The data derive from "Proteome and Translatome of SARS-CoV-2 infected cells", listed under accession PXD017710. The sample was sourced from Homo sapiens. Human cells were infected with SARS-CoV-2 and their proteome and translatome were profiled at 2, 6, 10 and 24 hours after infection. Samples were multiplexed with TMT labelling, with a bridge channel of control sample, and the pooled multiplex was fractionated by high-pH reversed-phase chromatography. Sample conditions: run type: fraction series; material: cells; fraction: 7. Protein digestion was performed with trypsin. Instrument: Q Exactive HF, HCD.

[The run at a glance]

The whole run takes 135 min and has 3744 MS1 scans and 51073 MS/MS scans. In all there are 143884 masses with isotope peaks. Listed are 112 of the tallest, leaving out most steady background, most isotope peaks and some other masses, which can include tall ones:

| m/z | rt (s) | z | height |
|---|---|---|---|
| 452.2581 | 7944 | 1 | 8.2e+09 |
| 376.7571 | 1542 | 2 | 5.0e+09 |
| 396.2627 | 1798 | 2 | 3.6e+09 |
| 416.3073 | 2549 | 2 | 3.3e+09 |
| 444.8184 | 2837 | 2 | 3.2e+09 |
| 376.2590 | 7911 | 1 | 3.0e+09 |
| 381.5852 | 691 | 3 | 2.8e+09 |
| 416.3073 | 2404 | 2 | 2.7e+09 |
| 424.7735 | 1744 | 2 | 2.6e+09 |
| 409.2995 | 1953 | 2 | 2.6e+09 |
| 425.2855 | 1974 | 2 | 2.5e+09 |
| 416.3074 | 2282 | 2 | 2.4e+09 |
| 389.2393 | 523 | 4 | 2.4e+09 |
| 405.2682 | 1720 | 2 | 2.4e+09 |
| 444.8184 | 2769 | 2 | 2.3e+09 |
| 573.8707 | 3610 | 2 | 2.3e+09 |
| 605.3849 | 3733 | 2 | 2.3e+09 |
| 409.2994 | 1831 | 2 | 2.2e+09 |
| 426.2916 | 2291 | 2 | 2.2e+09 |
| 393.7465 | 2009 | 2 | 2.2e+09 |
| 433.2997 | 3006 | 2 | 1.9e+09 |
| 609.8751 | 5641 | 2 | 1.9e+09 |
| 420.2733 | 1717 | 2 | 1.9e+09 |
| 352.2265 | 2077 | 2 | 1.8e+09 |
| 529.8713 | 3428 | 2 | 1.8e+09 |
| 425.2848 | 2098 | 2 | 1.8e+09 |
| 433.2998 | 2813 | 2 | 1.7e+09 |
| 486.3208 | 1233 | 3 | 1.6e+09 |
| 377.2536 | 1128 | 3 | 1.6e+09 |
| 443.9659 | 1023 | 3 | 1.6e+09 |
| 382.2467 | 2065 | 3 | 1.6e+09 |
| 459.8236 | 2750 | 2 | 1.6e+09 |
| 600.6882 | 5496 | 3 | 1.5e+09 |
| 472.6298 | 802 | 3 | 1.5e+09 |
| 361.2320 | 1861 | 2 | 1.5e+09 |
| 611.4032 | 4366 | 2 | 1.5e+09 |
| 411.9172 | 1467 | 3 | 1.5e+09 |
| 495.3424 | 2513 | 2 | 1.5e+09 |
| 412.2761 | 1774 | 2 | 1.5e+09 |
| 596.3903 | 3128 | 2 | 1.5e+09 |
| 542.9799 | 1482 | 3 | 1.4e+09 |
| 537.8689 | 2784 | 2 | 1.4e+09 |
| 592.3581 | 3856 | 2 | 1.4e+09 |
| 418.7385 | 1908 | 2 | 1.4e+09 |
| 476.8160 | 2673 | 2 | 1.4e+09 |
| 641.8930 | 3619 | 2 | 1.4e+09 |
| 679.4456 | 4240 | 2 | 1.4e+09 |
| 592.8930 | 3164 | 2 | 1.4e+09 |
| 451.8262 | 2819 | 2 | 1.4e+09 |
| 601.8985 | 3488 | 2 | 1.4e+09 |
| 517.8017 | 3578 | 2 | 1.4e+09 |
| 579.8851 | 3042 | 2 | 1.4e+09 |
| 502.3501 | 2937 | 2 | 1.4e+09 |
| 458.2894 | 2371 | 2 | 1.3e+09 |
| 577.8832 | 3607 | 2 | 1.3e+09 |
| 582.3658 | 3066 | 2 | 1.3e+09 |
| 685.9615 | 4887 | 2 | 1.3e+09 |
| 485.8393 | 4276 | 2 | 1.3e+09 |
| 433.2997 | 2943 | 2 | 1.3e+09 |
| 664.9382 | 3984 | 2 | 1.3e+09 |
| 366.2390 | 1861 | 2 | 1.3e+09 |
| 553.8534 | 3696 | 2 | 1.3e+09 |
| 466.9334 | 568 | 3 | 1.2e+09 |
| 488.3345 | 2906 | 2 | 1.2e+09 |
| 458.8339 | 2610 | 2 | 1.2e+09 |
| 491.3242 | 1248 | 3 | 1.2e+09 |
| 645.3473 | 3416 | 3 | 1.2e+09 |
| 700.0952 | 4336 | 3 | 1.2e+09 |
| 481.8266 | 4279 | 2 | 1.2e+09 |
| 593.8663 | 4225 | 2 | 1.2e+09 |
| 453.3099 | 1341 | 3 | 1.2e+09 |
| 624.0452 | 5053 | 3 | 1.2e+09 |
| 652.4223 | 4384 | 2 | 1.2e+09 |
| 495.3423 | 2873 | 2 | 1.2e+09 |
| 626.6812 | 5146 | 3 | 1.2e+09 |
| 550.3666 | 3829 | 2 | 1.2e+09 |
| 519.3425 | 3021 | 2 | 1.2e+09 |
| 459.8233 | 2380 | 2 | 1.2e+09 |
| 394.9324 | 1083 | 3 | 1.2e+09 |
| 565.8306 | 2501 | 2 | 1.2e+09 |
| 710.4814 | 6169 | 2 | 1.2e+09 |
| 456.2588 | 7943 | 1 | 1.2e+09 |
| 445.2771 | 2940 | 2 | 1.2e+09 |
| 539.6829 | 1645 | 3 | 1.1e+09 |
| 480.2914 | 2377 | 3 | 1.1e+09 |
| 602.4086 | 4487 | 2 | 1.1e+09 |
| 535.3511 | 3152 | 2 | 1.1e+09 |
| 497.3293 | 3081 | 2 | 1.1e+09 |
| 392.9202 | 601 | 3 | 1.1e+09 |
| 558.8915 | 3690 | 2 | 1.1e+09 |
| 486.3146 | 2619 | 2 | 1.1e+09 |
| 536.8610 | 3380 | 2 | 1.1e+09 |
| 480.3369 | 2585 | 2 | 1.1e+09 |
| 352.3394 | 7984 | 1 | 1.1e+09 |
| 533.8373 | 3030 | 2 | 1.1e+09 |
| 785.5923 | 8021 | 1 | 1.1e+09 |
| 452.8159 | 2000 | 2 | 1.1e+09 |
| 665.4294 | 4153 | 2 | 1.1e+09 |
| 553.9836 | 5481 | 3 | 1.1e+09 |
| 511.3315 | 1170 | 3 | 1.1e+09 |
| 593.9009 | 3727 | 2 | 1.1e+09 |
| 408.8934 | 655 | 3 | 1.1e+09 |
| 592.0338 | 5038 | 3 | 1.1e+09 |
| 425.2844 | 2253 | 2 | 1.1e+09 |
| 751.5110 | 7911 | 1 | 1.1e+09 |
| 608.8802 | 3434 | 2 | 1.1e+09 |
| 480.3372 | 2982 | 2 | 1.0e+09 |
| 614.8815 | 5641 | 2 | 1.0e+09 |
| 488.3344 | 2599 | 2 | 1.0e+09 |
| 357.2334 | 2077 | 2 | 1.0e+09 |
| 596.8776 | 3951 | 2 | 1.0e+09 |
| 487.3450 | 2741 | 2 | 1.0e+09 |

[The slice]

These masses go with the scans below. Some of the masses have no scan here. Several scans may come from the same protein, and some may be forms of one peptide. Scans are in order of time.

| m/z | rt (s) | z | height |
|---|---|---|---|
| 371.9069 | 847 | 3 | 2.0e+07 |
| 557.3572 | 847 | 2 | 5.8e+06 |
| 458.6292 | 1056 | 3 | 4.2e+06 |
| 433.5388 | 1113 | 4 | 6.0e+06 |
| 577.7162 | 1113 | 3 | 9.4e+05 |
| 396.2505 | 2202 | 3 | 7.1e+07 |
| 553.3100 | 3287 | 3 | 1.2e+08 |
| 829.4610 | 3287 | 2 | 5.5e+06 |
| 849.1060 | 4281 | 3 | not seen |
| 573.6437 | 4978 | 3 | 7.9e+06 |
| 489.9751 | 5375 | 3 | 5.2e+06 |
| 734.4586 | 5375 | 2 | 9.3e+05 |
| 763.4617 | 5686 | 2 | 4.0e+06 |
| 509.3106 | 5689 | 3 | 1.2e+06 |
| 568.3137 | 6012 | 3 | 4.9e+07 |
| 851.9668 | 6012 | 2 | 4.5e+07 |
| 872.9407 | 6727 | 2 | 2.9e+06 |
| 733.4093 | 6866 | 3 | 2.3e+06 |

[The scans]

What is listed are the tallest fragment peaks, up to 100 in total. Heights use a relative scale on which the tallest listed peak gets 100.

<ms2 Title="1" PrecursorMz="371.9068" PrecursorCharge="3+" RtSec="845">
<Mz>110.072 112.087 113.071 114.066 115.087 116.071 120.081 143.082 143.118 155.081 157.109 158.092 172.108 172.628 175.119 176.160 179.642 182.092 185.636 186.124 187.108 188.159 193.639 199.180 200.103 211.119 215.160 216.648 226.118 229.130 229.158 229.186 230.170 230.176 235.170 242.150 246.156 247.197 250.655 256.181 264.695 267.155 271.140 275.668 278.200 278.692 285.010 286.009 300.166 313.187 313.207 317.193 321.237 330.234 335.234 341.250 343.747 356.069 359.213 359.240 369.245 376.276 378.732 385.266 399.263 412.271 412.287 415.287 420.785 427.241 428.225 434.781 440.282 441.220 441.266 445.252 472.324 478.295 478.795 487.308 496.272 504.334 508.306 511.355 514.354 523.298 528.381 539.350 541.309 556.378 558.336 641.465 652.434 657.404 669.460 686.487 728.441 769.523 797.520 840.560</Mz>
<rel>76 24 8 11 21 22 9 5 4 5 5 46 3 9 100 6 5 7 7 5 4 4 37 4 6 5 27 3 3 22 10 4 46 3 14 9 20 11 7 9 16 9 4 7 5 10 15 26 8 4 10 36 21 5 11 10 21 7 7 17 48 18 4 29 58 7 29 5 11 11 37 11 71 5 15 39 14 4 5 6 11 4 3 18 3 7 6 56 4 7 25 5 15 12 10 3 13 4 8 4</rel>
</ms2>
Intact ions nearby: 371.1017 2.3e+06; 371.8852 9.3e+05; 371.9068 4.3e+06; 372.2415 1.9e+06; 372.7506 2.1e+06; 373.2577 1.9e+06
Best candidate: [TMT6plex]-RAVLQAAR
Confidence: 99%
Source protein: Hypoxia up-regulated protein 1 (HYOU1, Q9Y4L1)
Assignments:
imm(R-17): 112.087
internal AA-28: 115.087
internal AA: 143.082
y1-18: 157.109
y1-17: 158.092
internal QA-28: 172.108
y1: 175.119
b1^2+: 193.639
internal QA: 200.103
y2-17: 229.130
b2^2+: 229.158
cleaved tag: 230.170
internal LQ: 242.150
y2: 246.156
internal QAA: 271.140
b3^2+: 278.692
y3-17: 300.166
internal LQA: 313.187
y3: 317.193
b4^2+: 335.234
b5^2+: 399.263
y4-18: 427.241
y4-17: 428.225
b6^2+: 434.781
b2-17: 440.282
y4: 445.252
a3: 528.381
b3-17: 539.350
y5-17: 541.309
b3: 556.378
y5: 558.336
a4: 641.465
b4-17: 652.434
y6: 657.404
b4: 669.460
y7: 728.441
a5: 769.523
b5: 797.520

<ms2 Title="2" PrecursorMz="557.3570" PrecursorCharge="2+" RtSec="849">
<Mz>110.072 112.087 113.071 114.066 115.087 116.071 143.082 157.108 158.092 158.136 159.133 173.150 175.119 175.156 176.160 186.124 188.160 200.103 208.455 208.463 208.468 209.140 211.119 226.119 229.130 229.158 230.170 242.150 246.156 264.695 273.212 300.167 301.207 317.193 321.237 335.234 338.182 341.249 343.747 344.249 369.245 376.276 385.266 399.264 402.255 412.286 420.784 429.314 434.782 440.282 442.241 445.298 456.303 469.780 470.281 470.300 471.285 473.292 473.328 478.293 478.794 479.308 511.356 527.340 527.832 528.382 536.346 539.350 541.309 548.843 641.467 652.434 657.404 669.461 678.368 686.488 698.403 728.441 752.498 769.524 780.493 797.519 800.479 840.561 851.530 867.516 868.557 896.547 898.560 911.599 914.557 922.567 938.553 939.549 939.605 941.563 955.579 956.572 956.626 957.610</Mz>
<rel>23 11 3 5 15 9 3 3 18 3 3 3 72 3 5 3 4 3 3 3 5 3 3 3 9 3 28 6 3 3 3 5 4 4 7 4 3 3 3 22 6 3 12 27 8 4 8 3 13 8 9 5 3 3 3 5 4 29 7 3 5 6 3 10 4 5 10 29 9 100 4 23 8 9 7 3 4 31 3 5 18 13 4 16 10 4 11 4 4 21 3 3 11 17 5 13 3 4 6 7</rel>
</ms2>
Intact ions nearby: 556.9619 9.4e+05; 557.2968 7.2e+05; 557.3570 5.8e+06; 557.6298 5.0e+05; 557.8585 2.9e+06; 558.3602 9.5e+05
The same neutral mass as scan 1, in a different charge state and at about the same time. The peaks in common include scan 1's b5, b5^2+, b6^2+, y1, y2, y3, y6 and y7.
Best candidate: [TMT6plex]-RAVLQAAR
Confidence: 98%
Source protein: Hypoxia up-regulated protein 1 (HYOU1, Q9Y4L1)
Assignments:
imm(R-17): 112.087
internal AA-28: 115.087
internal AA: 143.082
y1-18: 157.108
y1-17: 158.092
y1: 175.119
internal QA: 200.103
y2-17: 229.130
cleaved tag: 230.170
internal LQ: 242.150
y2: 246.156
y3-17: 300.167
y3: 317.193
b4^2+: 335.234
b5^2+: 399.264
a2: 429.314
b6^2+: 434.782
b2-17: 440.282
b7^2+: 470.300
a3: 528.382
b3-17: 539.350
y5-17: 541.309
parent-17^2+: 548.843
a4: 641.467
b4-17: 652.434
y6: 657.404
b4: 669.461
y7: 728.441
a5: 769.524
b5-17: 780.493
b5: 797.519
a6: 840.561
b6-17: 851.530
b6: 868.557
b7-17: 922.567

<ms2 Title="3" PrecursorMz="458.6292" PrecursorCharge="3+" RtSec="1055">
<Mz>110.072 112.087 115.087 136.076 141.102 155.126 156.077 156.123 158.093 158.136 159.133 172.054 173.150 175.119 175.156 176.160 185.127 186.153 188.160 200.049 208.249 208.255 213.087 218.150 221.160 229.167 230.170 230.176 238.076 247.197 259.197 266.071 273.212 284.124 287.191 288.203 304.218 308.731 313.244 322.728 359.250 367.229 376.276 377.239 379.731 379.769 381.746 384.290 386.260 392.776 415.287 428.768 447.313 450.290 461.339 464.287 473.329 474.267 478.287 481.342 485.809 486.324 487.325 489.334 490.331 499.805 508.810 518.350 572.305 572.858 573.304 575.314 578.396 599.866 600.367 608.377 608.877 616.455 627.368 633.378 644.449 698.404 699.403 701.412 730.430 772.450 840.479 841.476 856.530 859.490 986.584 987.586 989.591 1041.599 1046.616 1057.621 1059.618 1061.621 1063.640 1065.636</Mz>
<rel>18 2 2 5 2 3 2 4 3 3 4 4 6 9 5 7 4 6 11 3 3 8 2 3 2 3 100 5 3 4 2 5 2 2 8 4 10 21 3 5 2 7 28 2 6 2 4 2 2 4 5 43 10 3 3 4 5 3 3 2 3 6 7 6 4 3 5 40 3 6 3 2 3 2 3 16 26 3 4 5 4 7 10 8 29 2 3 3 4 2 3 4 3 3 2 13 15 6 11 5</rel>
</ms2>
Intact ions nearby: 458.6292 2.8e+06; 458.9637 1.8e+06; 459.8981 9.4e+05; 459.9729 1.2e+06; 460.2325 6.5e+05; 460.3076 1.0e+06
Best candidate: [TMT6plex]-GK[TMT6plex]PDAAK[TMT6plex]
Confidence: 99%
Source protein: High mobility group protein B1 (HMGB1, P09429)
Assignments:
cleaved tag: 230.170
a1: 259.197
internal PDA: 284.124
b1: 287.191
b2^2+: 322.728
y1-17: 359.250
y1: 376.276
b4^2+: 428.768
y2: 447.313
b5^2+: 464.287
b6^2+: 499.805
y3: 518.350
a2: 616.455
y4: 633.378
b2: 644.449
y5: 730.430
b4: 856.530

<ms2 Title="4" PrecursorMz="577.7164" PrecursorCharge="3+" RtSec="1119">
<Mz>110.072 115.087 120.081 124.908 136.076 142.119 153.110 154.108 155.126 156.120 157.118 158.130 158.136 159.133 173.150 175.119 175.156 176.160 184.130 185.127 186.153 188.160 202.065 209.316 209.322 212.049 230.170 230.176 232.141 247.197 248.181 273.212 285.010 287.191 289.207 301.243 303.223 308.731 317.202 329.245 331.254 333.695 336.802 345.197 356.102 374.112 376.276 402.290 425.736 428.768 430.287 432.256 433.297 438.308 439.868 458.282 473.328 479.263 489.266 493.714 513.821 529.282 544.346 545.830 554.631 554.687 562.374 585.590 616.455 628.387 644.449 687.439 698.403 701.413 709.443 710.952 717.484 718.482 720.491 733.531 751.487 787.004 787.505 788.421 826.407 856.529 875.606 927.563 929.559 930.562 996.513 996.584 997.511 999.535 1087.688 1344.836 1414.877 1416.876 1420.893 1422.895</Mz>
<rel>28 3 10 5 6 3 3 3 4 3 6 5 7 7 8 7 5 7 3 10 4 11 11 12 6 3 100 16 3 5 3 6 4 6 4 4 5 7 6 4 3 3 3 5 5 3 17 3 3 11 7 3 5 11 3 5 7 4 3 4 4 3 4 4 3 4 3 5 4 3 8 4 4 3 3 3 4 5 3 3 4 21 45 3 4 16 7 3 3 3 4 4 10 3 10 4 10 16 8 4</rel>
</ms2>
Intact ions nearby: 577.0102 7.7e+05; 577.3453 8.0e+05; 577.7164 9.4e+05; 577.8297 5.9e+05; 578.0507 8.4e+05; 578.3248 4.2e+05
Against scan 3, the neutral mass is about 357.26 Da heavier. Recurring here: that scan's b1, b2, b4, b4^2+ and y1. Shifted by that mass: that scan's y3 to 875.606 (y4 here), y5 to 1087.688 (y6 here).
Best candidate: [TMT6plex]-GK[TMT6plex]PDAAK[TMT6plex]K[TMT6plex]
Confidence: 90%
Source protein: High mobility group protein B1 (HMGB1, P09429)
Assignments:
cleaved tag: 230.170
b1: 287.191
y1: 376.276
b4^2+: 428.768
y4^2+: 438.308
y6^2+: 544.346
a2: 616.455
b2: 644.449
y2: 733.531
b4: 856.529
y4: 875.606
b5: 927.563
y6: 1087.688

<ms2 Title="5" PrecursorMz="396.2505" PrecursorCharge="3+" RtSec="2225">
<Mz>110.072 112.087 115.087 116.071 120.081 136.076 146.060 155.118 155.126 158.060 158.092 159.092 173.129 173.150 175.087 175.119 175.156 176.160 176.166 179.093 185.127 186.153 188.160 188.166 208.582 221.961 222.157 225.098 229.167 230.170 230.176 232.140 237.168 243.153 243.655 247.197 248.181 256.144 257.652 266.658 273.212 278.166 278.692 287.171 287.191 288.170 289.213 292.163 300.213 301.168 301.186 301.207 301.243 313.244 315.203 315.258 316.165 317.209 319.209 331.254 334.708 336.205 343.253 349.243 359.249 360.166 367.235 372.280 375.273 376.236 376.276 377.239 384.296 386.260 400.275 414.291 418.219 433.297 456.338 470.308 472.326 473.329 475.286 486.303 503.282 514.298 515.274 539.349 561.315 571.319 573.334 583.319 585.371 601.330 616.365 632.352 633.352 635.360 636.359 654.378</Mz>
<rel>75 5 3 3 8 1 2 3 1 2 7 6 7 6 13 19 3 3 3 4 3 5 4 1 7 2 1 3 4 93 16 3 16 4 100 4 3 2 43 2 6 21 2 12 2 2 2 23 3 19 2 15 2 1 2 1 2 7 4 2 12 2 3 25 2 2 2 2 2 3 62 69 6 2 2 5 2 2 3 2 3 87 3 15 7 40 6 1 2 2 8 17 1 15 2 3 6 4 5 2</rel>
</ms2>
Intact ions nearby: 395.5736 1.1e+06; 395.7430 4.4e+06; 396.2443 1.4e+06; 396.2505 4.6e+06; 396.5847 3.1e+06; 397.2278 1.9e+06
Best candidate: not identified

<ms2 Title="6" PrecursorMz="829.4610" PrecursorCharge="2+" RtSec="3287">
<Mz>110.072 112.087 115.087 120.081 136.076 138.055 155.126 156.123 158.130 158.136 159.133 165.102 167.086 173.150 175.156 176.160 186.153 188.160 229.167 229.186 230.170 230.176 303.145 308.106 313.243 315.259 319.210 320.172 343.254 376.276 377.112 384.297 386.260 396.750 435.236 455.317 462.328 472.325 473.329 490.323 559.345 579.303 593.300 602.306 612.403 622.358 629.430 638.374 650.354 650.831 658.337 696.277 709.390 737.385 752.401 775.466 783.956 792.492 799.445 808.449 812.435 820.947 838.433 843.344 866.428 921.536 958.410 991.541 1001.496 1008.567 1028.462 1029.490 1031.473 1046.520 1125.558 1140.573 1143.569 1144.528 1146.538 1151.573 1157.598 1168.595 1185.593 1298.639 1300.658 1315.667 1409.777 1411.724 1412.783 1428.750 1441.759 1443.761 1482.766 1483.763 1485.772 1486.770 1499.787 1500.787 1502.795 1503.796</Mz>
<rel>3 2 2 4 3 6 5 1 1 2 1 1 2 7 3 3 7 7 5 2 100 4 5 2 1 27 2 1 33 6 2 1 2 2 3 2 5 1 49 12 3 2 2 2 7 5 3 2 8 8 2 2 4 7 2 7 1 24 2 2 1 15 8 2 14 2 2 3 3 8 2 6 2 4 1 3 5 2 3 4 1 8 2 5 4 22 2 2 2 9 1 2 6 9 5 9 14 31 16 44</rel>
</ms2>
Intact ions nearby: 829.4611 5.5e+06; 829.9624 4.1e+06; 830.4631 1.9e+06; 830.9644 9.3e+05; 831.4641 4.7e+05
Best candidate: [TMT6plex]-LFC[Carbamidomethyl]SEYRPK[TMT6plex]
Confidence: 99%
Source protein: High mobility group protein B1 (HMGB1, P09429) (or a close relative)
Assignments:
imm(R-17): 112.087
imm(F): 120.081
imm(Y): 136.076
cleaved tag: 230.170
internal FC[Carbamidomethyl]: 308.106
a1: 315.259
internal YR: 320.172
b1: 343.254
y1: 376.276
internal C[Carbamidomethyl]SE: 377.112
y4^2+: 396.750
y2-18: 455.317
a2: 462.328
y2: 473.329
b2: 490.323
b7^2+: 593.300
y3-17: 612.403
a3: 622.358
y3: 629.430
b3: 650.354
y8^2+: 658.337
a4: 709.390
b4: 737.385
y4-17: 775.466
y4: 792.492
parent-17^2+: 820.947
a5: 838.433
b5: 866.428
y5: 921.536
y6-17: 991.541
a6: 1001.496
y6: 1008.567
b6: 1029.490
y7-17: 1151.573
a7: 1157.598
y7: 1168.595
b7: 1185.593
y8-17: 1298.639
y8: 1315.667

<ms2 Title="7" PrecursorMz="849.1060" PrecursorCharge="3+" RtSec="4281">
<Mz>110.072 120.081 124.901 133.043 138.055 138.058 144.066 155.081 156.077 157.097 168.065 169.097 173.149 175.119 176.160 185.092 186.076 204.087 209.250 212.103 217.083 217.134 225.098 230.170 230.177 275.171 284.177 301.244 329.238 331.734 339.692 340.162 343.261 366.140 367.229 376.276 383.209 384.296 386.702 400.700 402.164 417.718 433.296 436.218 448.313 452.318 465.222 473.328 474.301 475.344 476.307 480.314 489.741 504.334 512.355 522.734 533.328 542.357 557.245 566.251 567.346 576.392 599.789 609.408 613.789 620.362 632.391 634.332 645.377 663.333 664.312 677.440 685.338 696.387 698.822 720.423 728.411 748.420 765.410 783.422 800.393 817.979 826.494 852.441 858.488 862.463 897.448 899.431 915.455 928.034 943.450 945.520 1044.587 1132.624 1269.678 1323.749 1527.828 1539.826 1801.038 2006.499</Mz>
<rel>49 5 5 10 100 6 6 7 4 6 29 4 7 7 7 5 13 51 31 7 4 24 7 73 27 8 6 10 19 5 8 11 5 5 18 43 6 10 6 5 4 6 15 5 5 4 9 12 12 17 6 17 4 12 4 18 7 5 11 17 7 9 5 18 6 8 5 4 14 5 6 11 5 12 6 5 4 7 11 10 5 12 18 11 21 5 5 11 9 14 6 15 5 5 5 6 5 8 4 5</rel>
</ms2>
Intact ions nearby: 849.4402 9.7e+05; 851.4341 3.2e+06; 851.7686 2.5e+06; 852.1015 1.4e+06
Best candidate: [TMT6plex]-VFGSQN[Glycan:HexNAc2Hex3]LTTVK[TMT6plex] selected as M+1
Confidence: 90%
Source protein: Hypoxia up-regulated protein 1 (HYOU1, Q9Y4L1)
Assignments:
imm(F): 120.081
HexNAc fragment oxonium: 138.055
HexNAc fragment oxonium: 144.066
HexNAc-2H2O oxonium: 168.065
HexNAc-H2O oxonium: 186.076
HexNAc oxonium: 204.087
cleaved tag: 230.170
a1: 301.244
b1: 329.238
HexHexNAc oxonium: 366.140
y1: 376.276
a2: 448.313
y2: 475.344
b2: 476.307
b3: 533.328
y3: 576.392
b4: 620.362
y4: 677.440
a5: 720.423
b5: 748.420
Y0^2+: 826.494
b6: 862.463
Y1^2+: 928.034
y10: 1323.749

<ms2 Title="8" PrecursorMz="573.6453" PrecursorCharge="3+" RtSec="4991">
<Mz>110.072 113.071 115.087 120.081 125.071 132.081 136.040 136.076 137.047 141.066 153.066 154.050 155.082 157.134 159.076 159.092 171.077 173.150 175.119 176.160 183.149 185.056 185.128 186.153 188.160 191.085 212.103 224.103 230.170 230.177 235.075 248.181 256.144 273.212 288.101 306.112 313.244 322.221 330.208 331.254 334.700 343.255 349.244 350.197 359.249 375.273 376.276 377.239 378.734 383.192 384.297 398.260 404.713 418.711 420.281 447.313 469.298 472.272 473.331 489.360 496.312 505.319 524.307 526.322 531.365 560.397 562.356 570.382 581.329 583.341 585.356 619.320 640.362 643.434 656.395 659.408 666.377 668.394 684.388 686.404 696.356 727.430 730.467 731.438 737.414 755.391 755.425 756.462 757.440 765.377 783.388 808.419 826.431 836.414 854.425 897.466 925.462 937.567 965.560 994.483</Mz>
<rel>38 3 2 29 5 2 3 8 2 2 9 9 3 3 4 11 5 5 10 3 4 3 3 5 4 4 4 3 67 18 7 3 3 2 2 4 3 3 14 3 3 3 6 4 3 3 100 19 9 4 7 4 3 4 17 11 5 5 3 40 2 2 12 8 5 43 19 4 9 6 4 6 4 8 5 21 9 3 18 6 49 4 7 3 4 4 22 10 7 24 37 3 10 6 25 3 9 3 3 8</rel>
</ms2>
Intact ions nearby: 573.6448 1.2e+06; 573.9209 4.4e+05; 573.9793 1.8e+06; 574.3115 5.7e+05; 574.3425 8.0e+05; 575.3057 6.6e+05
Best candidate: [TMT6plex]-FFGDSAASM[Oxidation]AIK[TMT6plex]
Confidence: 99%
Source protein: Hypoxia up-regulated protein 1 (HYOU1, Q9Y4L1)
Assignments:
imm(F): 120.081
internal SA-18: 141.066
internal AI-28: 157.134
internal SA: 159.076
internal AI: 185.128
cleaved tag: 230.170
internal SM[Oxidation]: 235.075
internal ASM[Oxidation]-18: 288.101
internal ASM[Oxidation]: 306.112
a1: 349.244
y1-17: 359.249
y1: 376.276
b1: 377.239
y2: 489.360
a2: 496.312
b2: 524.307
y3: 560.397
b3: 581.329
y4-64: 643.434
b4: 696.356
y5-64: 730.467
a5: 755.391
b5-18: 765.377
b5: 783.388
a6: 826.431
b6-18: 836.414
b6: 854.425
a7: 897.466
b7: 925.462
b8-18: 994.483

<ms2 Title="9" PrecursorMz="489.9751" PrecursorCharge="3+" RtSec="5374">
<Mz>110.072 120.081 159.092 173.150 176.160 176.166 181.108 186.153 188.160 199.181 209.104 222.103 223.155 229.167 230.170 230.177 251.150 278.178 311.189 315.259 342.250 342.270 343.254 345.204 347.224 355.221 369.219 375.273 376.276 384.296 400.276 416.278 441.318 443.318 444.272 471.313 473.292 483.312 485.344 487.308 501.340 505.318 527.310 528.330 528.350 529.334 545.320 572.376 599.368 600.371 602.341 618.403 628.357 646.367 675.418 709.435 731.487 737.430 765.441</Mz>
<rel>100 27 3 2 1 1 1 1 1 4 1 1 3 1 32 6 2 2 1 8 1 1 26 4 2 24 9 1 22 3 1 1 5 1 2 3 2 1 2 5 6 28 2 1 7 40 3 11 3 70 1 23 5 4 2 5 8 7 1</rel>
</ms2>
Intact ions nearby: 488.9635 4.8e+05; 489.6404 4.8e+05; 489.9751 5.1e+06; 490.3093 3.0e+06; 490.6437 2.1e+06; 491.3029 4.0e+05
Best candidate: [TMT6plex]-LWAHLIEK[TMT6plex]
Confidence: 99%
Source protein: Methylmalonyl-CoA mutase, mitochondrial (MMUT, P22033)
Assignments:
imm(H): 110.072
imm(W): 159.092
internal AH-28: 181.108
internal AH: 209.104
internal HL-28: 223.155
cleaved tag: 230.170
internal HL: 251.150
a1: 315.259
b1: 343.254
b4^2+: 369.219
y1: 376.276
b6-18^2+: 473.292
y2-18: 487.308
a2: 501.340
y2: 505.318
b2: 529.334
a3: 572.376
b3: 600.371
y3: 618.403
a4: 709.435
y4: 731.487
b4: 737.430

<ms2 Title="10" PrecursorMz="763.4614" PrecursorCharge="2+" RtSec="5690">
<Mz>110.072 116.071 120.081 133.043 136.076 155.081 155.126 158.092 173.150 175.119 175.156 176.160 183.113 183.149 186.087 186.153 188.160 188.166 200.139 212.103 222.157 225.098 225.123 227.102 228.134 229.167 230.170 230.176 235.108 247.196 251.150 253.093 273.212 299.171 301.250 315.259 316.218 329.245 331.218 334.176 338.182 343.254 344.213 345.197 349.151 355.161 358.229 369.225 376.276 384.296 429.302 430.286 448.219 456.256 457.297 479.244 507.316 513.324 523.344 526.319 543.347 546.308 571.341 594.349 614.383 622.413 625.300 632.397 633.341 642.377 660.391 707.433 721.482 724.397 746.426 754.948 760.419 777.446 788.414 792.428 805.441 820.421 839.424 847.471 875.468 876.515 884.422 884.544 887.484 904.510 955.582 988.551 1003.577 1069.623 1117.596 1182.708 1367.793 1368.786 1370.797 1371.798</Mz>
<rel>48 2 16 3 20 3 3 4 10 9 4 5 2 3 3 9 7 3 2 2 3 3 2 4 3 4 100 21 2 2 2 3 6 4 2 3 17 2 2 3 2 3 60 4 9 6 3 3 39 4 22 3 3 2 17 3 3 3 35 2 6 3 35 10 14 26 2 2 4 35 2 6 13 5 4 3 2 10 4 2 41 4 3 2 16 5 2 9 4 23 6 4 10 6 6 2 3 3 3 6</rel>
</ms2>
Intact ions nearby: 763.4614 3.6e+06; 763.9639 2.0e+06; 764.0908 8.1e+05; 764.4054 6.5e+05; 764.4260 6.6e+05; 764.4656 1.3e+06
Best candidate: [TMT6plex]-NINAYVVFK[TMT6plex]
Confidence: 99%
Source protein: RNA-binding protein 34 (RBM34, P42696)
Assignments:
imm(F): 120.081
imm(Y): 136.076
internal NA-28: 158.092
internal NA: 186.087
internal IN-28: 200.139
internal IN: 228.134
cleaved tag: 230.170
internal AY: 235.108
internal INA: 299.171
a1: 316.218
internal AYV: 334.176
b1: 344.213
internal NAY: 349.151
y1: 376.276
a2: 429.302
internal NAYV: 448.219
b2: 457.297
y2: 523.344
a3: 543.347
b3: 571.341
a4: 614.383
y3: 622.413
b4: 642.377
y4: 721.482
parent-17^2+: 754.948
a5: 777.446
b5-17: 788.414
b5: 805.441
a6: 876.515
y5: 884.544
b6-17: 887.484
b6: 904.510
y6: 955.582
b7: 1003.577
y7: 1069.623
y8: 1182.708

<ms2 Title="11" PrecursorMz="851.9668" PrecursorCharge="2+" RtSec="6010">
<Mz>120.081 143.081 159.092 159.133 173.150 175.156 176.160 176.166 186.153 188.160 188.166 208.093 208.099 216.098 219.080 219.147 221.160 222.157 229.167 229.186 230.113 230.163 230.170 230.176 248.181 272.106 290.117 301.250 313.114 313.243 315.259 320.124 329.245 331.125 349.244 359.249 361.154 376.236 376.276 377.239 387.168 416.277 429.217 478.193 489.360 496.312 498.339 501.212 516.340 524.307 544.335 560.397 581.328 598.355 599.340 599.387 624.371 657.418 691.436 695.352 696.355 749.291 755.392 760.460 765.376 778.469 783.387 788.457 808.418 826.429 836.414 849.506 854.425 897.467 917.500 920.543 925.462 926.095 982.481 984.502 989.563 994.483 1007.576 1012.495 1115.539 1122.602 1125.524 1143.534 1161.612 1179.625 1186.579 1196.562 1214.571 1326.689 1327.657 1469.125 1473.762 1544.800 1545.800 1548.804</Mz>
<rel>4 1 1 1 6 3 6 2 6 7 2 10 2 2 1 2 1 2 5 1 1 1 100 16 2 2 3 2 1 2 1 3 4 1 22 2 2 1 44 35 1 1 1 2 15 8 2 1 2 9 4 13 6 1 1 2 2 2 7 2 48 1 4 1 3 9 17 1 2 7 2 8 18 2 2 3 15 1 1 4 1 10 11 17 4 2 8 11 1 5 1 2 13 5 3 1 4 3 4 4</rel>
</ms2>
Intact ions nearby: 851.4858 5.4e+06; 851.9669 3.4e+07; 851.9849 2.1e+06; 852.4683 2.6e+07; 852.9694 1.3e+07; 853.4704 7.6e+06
Compared with scan 8, the neutral mass is about 16.00 Da lighter. The peaks in common include that scan's b3, b4, b5, b6, b7, y1, y2 and y3.
Best candidate: [TMT6plex]-FFGDSAASMAIK[TMT6plex]
Confidence: 99%
Source protein: Hypoxia up-regulated protein 1 (HYOU1, Q9Y4L1)
Assignments:
imm(F): 120.081
internal AA: 143.081
internal SM: 219.080
internal SAA: 230.113
cleaved tag: 230.170
internal ASM-18: 272.106
internal ASM: 290.117
internal FGD: 320.124
internal GDSA: 331.125
a1: 349.244
y1-17: 359.249
internal AASM: 361.154
y1: 376.276
b1: 377.239
y2: 489.360
a2: 496.312
b2: 524.307
y3: 560.397
b3: 581.328
y4: 691.436
b4: 696.355
a5: 755.392
y5-18: 760.460
b5-18: 765.376
y5: 778.469
b5: 783.387
a6: 826.429
b6-18: 836.414
y6: 849.506
b6: 854.425
a7: 897.467
y7: 920.543
b7: 925.462
a8: 984.502
y8-18: 989.563
b8-18: 994.483
y8: 1007.576
b8: 1012.495
a9: 1115.539
y9: 1122.602
b9-18: 1125.524
b9: 1143.534
y10-18: 1161.612
y10: 1179.625
a10: 1186.579
b10-18: 1196.562
b10: 1214.571
y11: 1326.689
b11: 1327.657

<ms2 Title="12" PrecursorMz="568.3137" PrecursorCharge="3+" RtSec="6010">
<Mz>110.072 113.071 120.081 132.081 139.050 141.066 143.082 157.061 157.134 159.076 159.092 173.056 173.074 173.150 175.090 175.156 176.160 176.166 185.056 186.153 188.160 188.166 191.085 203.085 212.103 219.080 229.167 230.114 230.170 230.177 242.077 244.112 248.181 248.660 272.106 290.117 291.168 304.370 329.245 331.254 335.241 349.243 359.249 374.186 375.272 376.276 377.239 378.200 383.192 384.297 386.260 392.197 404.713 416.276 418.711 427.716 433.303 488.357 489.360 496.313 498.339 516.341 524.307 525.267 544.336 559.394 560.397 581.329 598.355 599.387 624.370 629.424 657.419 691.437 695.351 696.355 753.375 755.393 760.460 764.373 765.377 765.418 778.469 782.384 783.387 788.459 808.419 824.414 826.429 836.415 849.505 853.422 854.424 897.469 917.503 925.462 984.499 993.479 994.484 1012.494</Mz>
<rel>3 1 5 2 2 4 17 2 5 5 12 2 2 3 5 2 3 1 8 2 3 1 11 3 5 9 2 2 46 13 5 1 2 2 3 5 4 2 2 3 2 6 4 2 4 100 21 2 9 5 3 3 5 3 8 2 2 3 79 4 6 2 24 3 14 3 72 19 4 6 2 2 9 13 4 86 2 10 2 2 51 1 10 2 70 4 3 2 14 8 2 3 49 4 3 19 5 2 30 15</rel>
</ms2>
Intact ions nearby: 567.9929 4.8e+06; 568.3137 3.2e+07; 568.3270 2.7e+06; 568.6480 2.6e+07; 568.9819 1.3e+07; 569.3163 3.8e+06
The same neutral mass as scan 11, in a different charge state and at about the same time. The peaks in common include that scan's b7, b8, y1, y2, y3, y4, y5 and y6.
Best candidate: [TMT6plex]-FFGDSAASMAIK[TMT6plex]
Confidence: 99%
Source protein: Hypoxia up-regulated protein 1 (HYOU1, Q9Y4L1)
Assignments:
imm(F): 120.081
internal SA-18: 141.066
internal AA: 143.082
internal SA: 159.076
internal GD: 173.056
internal MA-28: 175.090
internal SM-28: 191.085
internal MA: 203.085
internal SAA-18: 212.103
internal SM: 219.080
internal SAA: 230.114
cleaved tag: 230.170
internal ASM-18: 272.106
internal ASM: 290.117
a1: 349.243
y1-17: 359.249
y1: 376.276
b1: 377.239
y2: 489.360
a2: 496.313
b2: 524.307
y3: 560.397
b3: 581.329
y4: 691.437
b4: 696.355
a5: 755.393
y5-18: 760.460
b5-18: 765.377
y5: 778.469
b5: 783.387
a6: 826.429
b6-18: 836.415
y6: 849.505
b6: 854.424
a7: 897.469
b7: 925.462
a8: 984.499
b8-18: 994.484
b8: 1012.494

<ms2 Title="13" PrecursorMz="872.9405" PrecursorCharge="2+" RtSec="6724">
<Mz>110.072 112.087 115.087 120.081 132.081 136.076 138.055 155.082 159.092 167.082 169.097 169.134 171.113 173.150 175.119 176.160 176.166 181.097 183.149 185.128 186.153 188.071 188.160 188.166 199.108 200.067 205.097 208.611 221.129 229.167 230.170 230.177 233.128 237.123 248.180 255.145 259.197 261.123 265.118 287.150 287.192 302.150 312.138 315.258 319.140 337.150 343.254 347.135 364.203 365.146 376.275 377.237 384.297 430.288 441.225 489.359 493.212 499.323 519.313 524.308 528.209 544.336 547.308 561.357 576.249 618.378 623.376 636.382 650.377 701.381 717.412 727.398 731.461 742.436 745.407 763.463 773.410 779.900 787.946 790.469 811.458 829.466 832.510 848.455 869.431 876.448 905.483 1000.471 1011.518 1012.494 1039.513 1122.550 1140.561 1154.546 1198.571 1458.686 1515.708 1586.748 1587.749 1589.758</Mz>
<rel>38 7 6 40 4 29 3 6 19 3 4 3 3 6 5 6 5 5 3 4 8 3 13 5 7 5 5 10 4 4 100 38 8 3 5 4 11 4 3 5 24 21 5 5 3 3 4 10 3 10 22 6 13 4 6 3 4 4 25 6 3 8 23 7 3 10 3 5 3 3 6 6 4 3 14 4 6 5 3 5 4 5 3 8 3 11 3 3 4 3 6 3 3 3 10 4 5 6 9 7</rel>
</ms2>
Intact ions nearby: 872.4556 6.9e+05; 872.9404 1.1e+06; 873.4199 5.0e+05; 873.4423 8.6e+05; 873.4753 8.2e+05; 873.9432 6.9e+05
Best candidate: [TMT6plex]-GPYPTMYTFRPW
Confidence: 99%
Source protein: Methylmalonyl-CoA mutase, mitochondrial (MMUT, P22033)
Assignments:
imm(R-17): 112.087
imm(F): 120.081
imm(Y): 136.076
imm(W): 159.092
y1: 205.097
cleaved tag: 230.170
a1: 259.197
b1: 287.192
y2: 302.150
y3-17: 441.225
internal YPTM: 493.212
a3: 519.313
b3: 547.308
a5: 717.412
b5-18: 727.398
b5: 745.407
a6: 848.455
y6: 869.431
b6: 876.448
y7: 1000.471
a7: 1011.518
b7: 1039.513
b8-18: 1122.550
b8: 1140.561
y9: 1198.571
y11: 1458.686

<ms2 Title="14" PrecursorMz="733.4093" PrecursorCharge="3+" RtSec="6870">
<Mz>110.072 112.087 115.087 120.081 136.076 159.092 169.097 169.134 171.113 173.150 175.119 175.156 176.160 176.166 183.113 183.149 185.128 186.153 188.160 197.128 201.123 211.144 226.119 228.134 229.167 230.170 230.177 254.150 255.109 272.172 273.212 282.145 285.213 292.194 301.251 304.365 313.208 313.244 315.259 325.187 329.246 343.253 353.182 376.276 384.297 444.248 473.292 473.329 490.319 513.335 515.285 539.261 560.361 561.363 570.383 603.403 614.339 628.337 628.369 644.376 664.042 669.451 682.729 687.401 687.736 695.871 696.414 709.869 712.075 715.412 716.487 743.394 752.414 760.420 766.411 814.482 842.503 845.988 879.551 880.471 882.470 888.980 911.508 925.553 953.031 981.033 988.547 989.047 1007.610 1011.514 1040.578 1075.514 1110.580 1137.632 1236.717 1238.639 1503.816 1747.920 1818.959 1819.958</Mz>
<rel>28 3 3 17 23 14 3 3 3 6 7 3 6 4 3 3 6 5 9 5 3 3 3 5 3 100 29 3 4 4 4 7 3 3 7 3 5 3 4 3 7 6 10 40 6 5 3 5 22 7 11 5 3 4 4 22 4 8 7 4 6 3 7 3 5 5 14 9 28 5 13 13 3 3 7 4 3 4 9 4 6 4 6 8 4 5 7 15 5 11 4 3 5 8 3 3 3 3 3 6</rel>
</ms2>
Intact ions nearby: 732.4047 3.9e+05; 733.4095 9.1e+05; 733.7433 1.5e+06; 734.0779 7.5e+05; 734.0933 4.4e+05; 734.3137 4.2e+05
Best candidate: [TMT6plex]-M[Oxidation]MALDREVQYLLNK[TMT6plex]
Confidence: 90%
Not ruled out: [TMT6plex]-MM[Oxidation]ALDREVQYLLNK[TMT6plex] [10%]
These differ only in where the modification sits.
Source protein: Hypoxia up-regulated protein 1 (HYOU1, Q9Y4L1)
Assignments (top candidate):
imm(R-17): 112.087
imm(Y): 136.076
cleaved tag: 230.170
y1: 376.276
b2-64: 444.248
y2-17: 473.292
y2: 490.319
b3-64: 515.285
y3: 603.403
b4-64: 628.369
y9^2+: 696.414
parent-64^3+: 712.075
y4: 716.487
b5-64: 743.394
y12^2+: 845.988
y5: 879.551
y13^2+: 911.508
y6: 1007.610
b7-17: 1075.514

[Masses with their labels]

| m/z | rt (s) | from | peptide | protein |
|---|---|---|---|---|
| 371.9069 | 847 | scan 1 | [TMT6plex]-RAVLQAAR | HYOU1 |
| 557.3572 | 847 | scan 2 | [TMT6plex]-RAVLQAAR | HYOU1 |
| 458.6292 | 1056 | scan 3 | [TMT6plex]-GK[TMT6plex]PDAAK[TMT6plex] | HMGB1 |
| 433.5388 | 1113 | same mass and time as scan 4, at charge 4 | [TMT6plex]-GK[TMT6plex]PDAAK[TMT6plex]K[TMT6plex] | HMGB1 |
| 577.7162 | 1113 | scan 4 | [TMT6plex]-GK[TMT6plex]PDAAK[TMT6plex]K[TMT6plex] | HMGB1 |
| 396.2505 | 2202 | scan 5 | unknown | - |
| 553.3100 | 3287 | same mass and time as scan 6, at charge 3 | [TMT6plex]-LFC[Carbamidomethyl]SEYRPK[TMT6plex] | HMGB1 (or a close relative) |
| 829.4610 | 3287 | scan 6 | [TMT6plex]-LFC[Carbamidomethyl]SEYRPK[TMT6plex] | HMGB1 (or a close relative) |
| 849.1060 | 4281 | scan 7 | [TMT6plex]-VFGSQN[Glycan:HexNAc2Hex3]LTTVK[TMT6plex] selected as M+1 | HYOU1 |
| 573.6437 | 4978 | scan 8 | [TMT6plex]-FFGDSAASM[Oxidation]AIK[TMT6plex] | HYOU1 |
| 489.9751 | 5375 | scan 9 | [TMT6plex]-LWAHLIEK[TMT6plex] | MMUT |
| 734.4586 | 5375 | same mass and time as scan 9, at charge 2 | [TMT6plex]-LWAHLIEK[TMT6plex] | MMUT |
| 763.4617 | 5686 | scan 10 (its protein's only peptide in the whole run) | [TMT6plex]-NINAYVVFK[TMT6plex] | RBM34 (rests on one peptide) |
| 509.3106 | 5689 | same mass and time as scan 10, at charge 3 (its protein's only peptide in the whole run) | [TMT6plex]-NINAYVVFK[TMT6plex] | RBM34 (rests on one peptide) |
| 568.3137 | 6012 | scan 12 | [TMT6plex]-FFGDSAASMAIK[TMT6plex] | HYOU1 |
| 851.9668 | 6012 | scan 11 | [TMT6plex]-FFGDSAASMAIK[TMT6plex] | HYOU1 |
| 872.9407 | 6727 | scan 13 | [TMT6plex]-GPYPTMYTFRPW | MMUT |
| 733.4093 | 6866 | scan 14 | [TMT6plex]-M[Oxidation]MALDREVQYLLNK[TMT6plex] (site uncertain) | HYOU1 |

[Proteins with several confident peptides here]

- Scans 1, 2, 7, 8, 11, 12 and 14: 4 peptides of Hypoxia up-regulated protein 1 (HYOU1, Q9Y4L1). These scans cover residues 80-91, 186-193, 510-520 and 895-908 of its 999 residues.
- Scans 3, 4 and 6: 3 peptides of High mobility group protein B1 (HMGB1, P09429). These scans cover residues 104-112 and 166-173 of its 215 residues. 1 of the peptides could also come from a close relative.
- Scans 9 and 13: 2 peptides of Methylmalonyl-CoA mutase, mitochondrial (MMUT, P22033). These scans cover residues 94-105 and 328-335 of its 750 residues.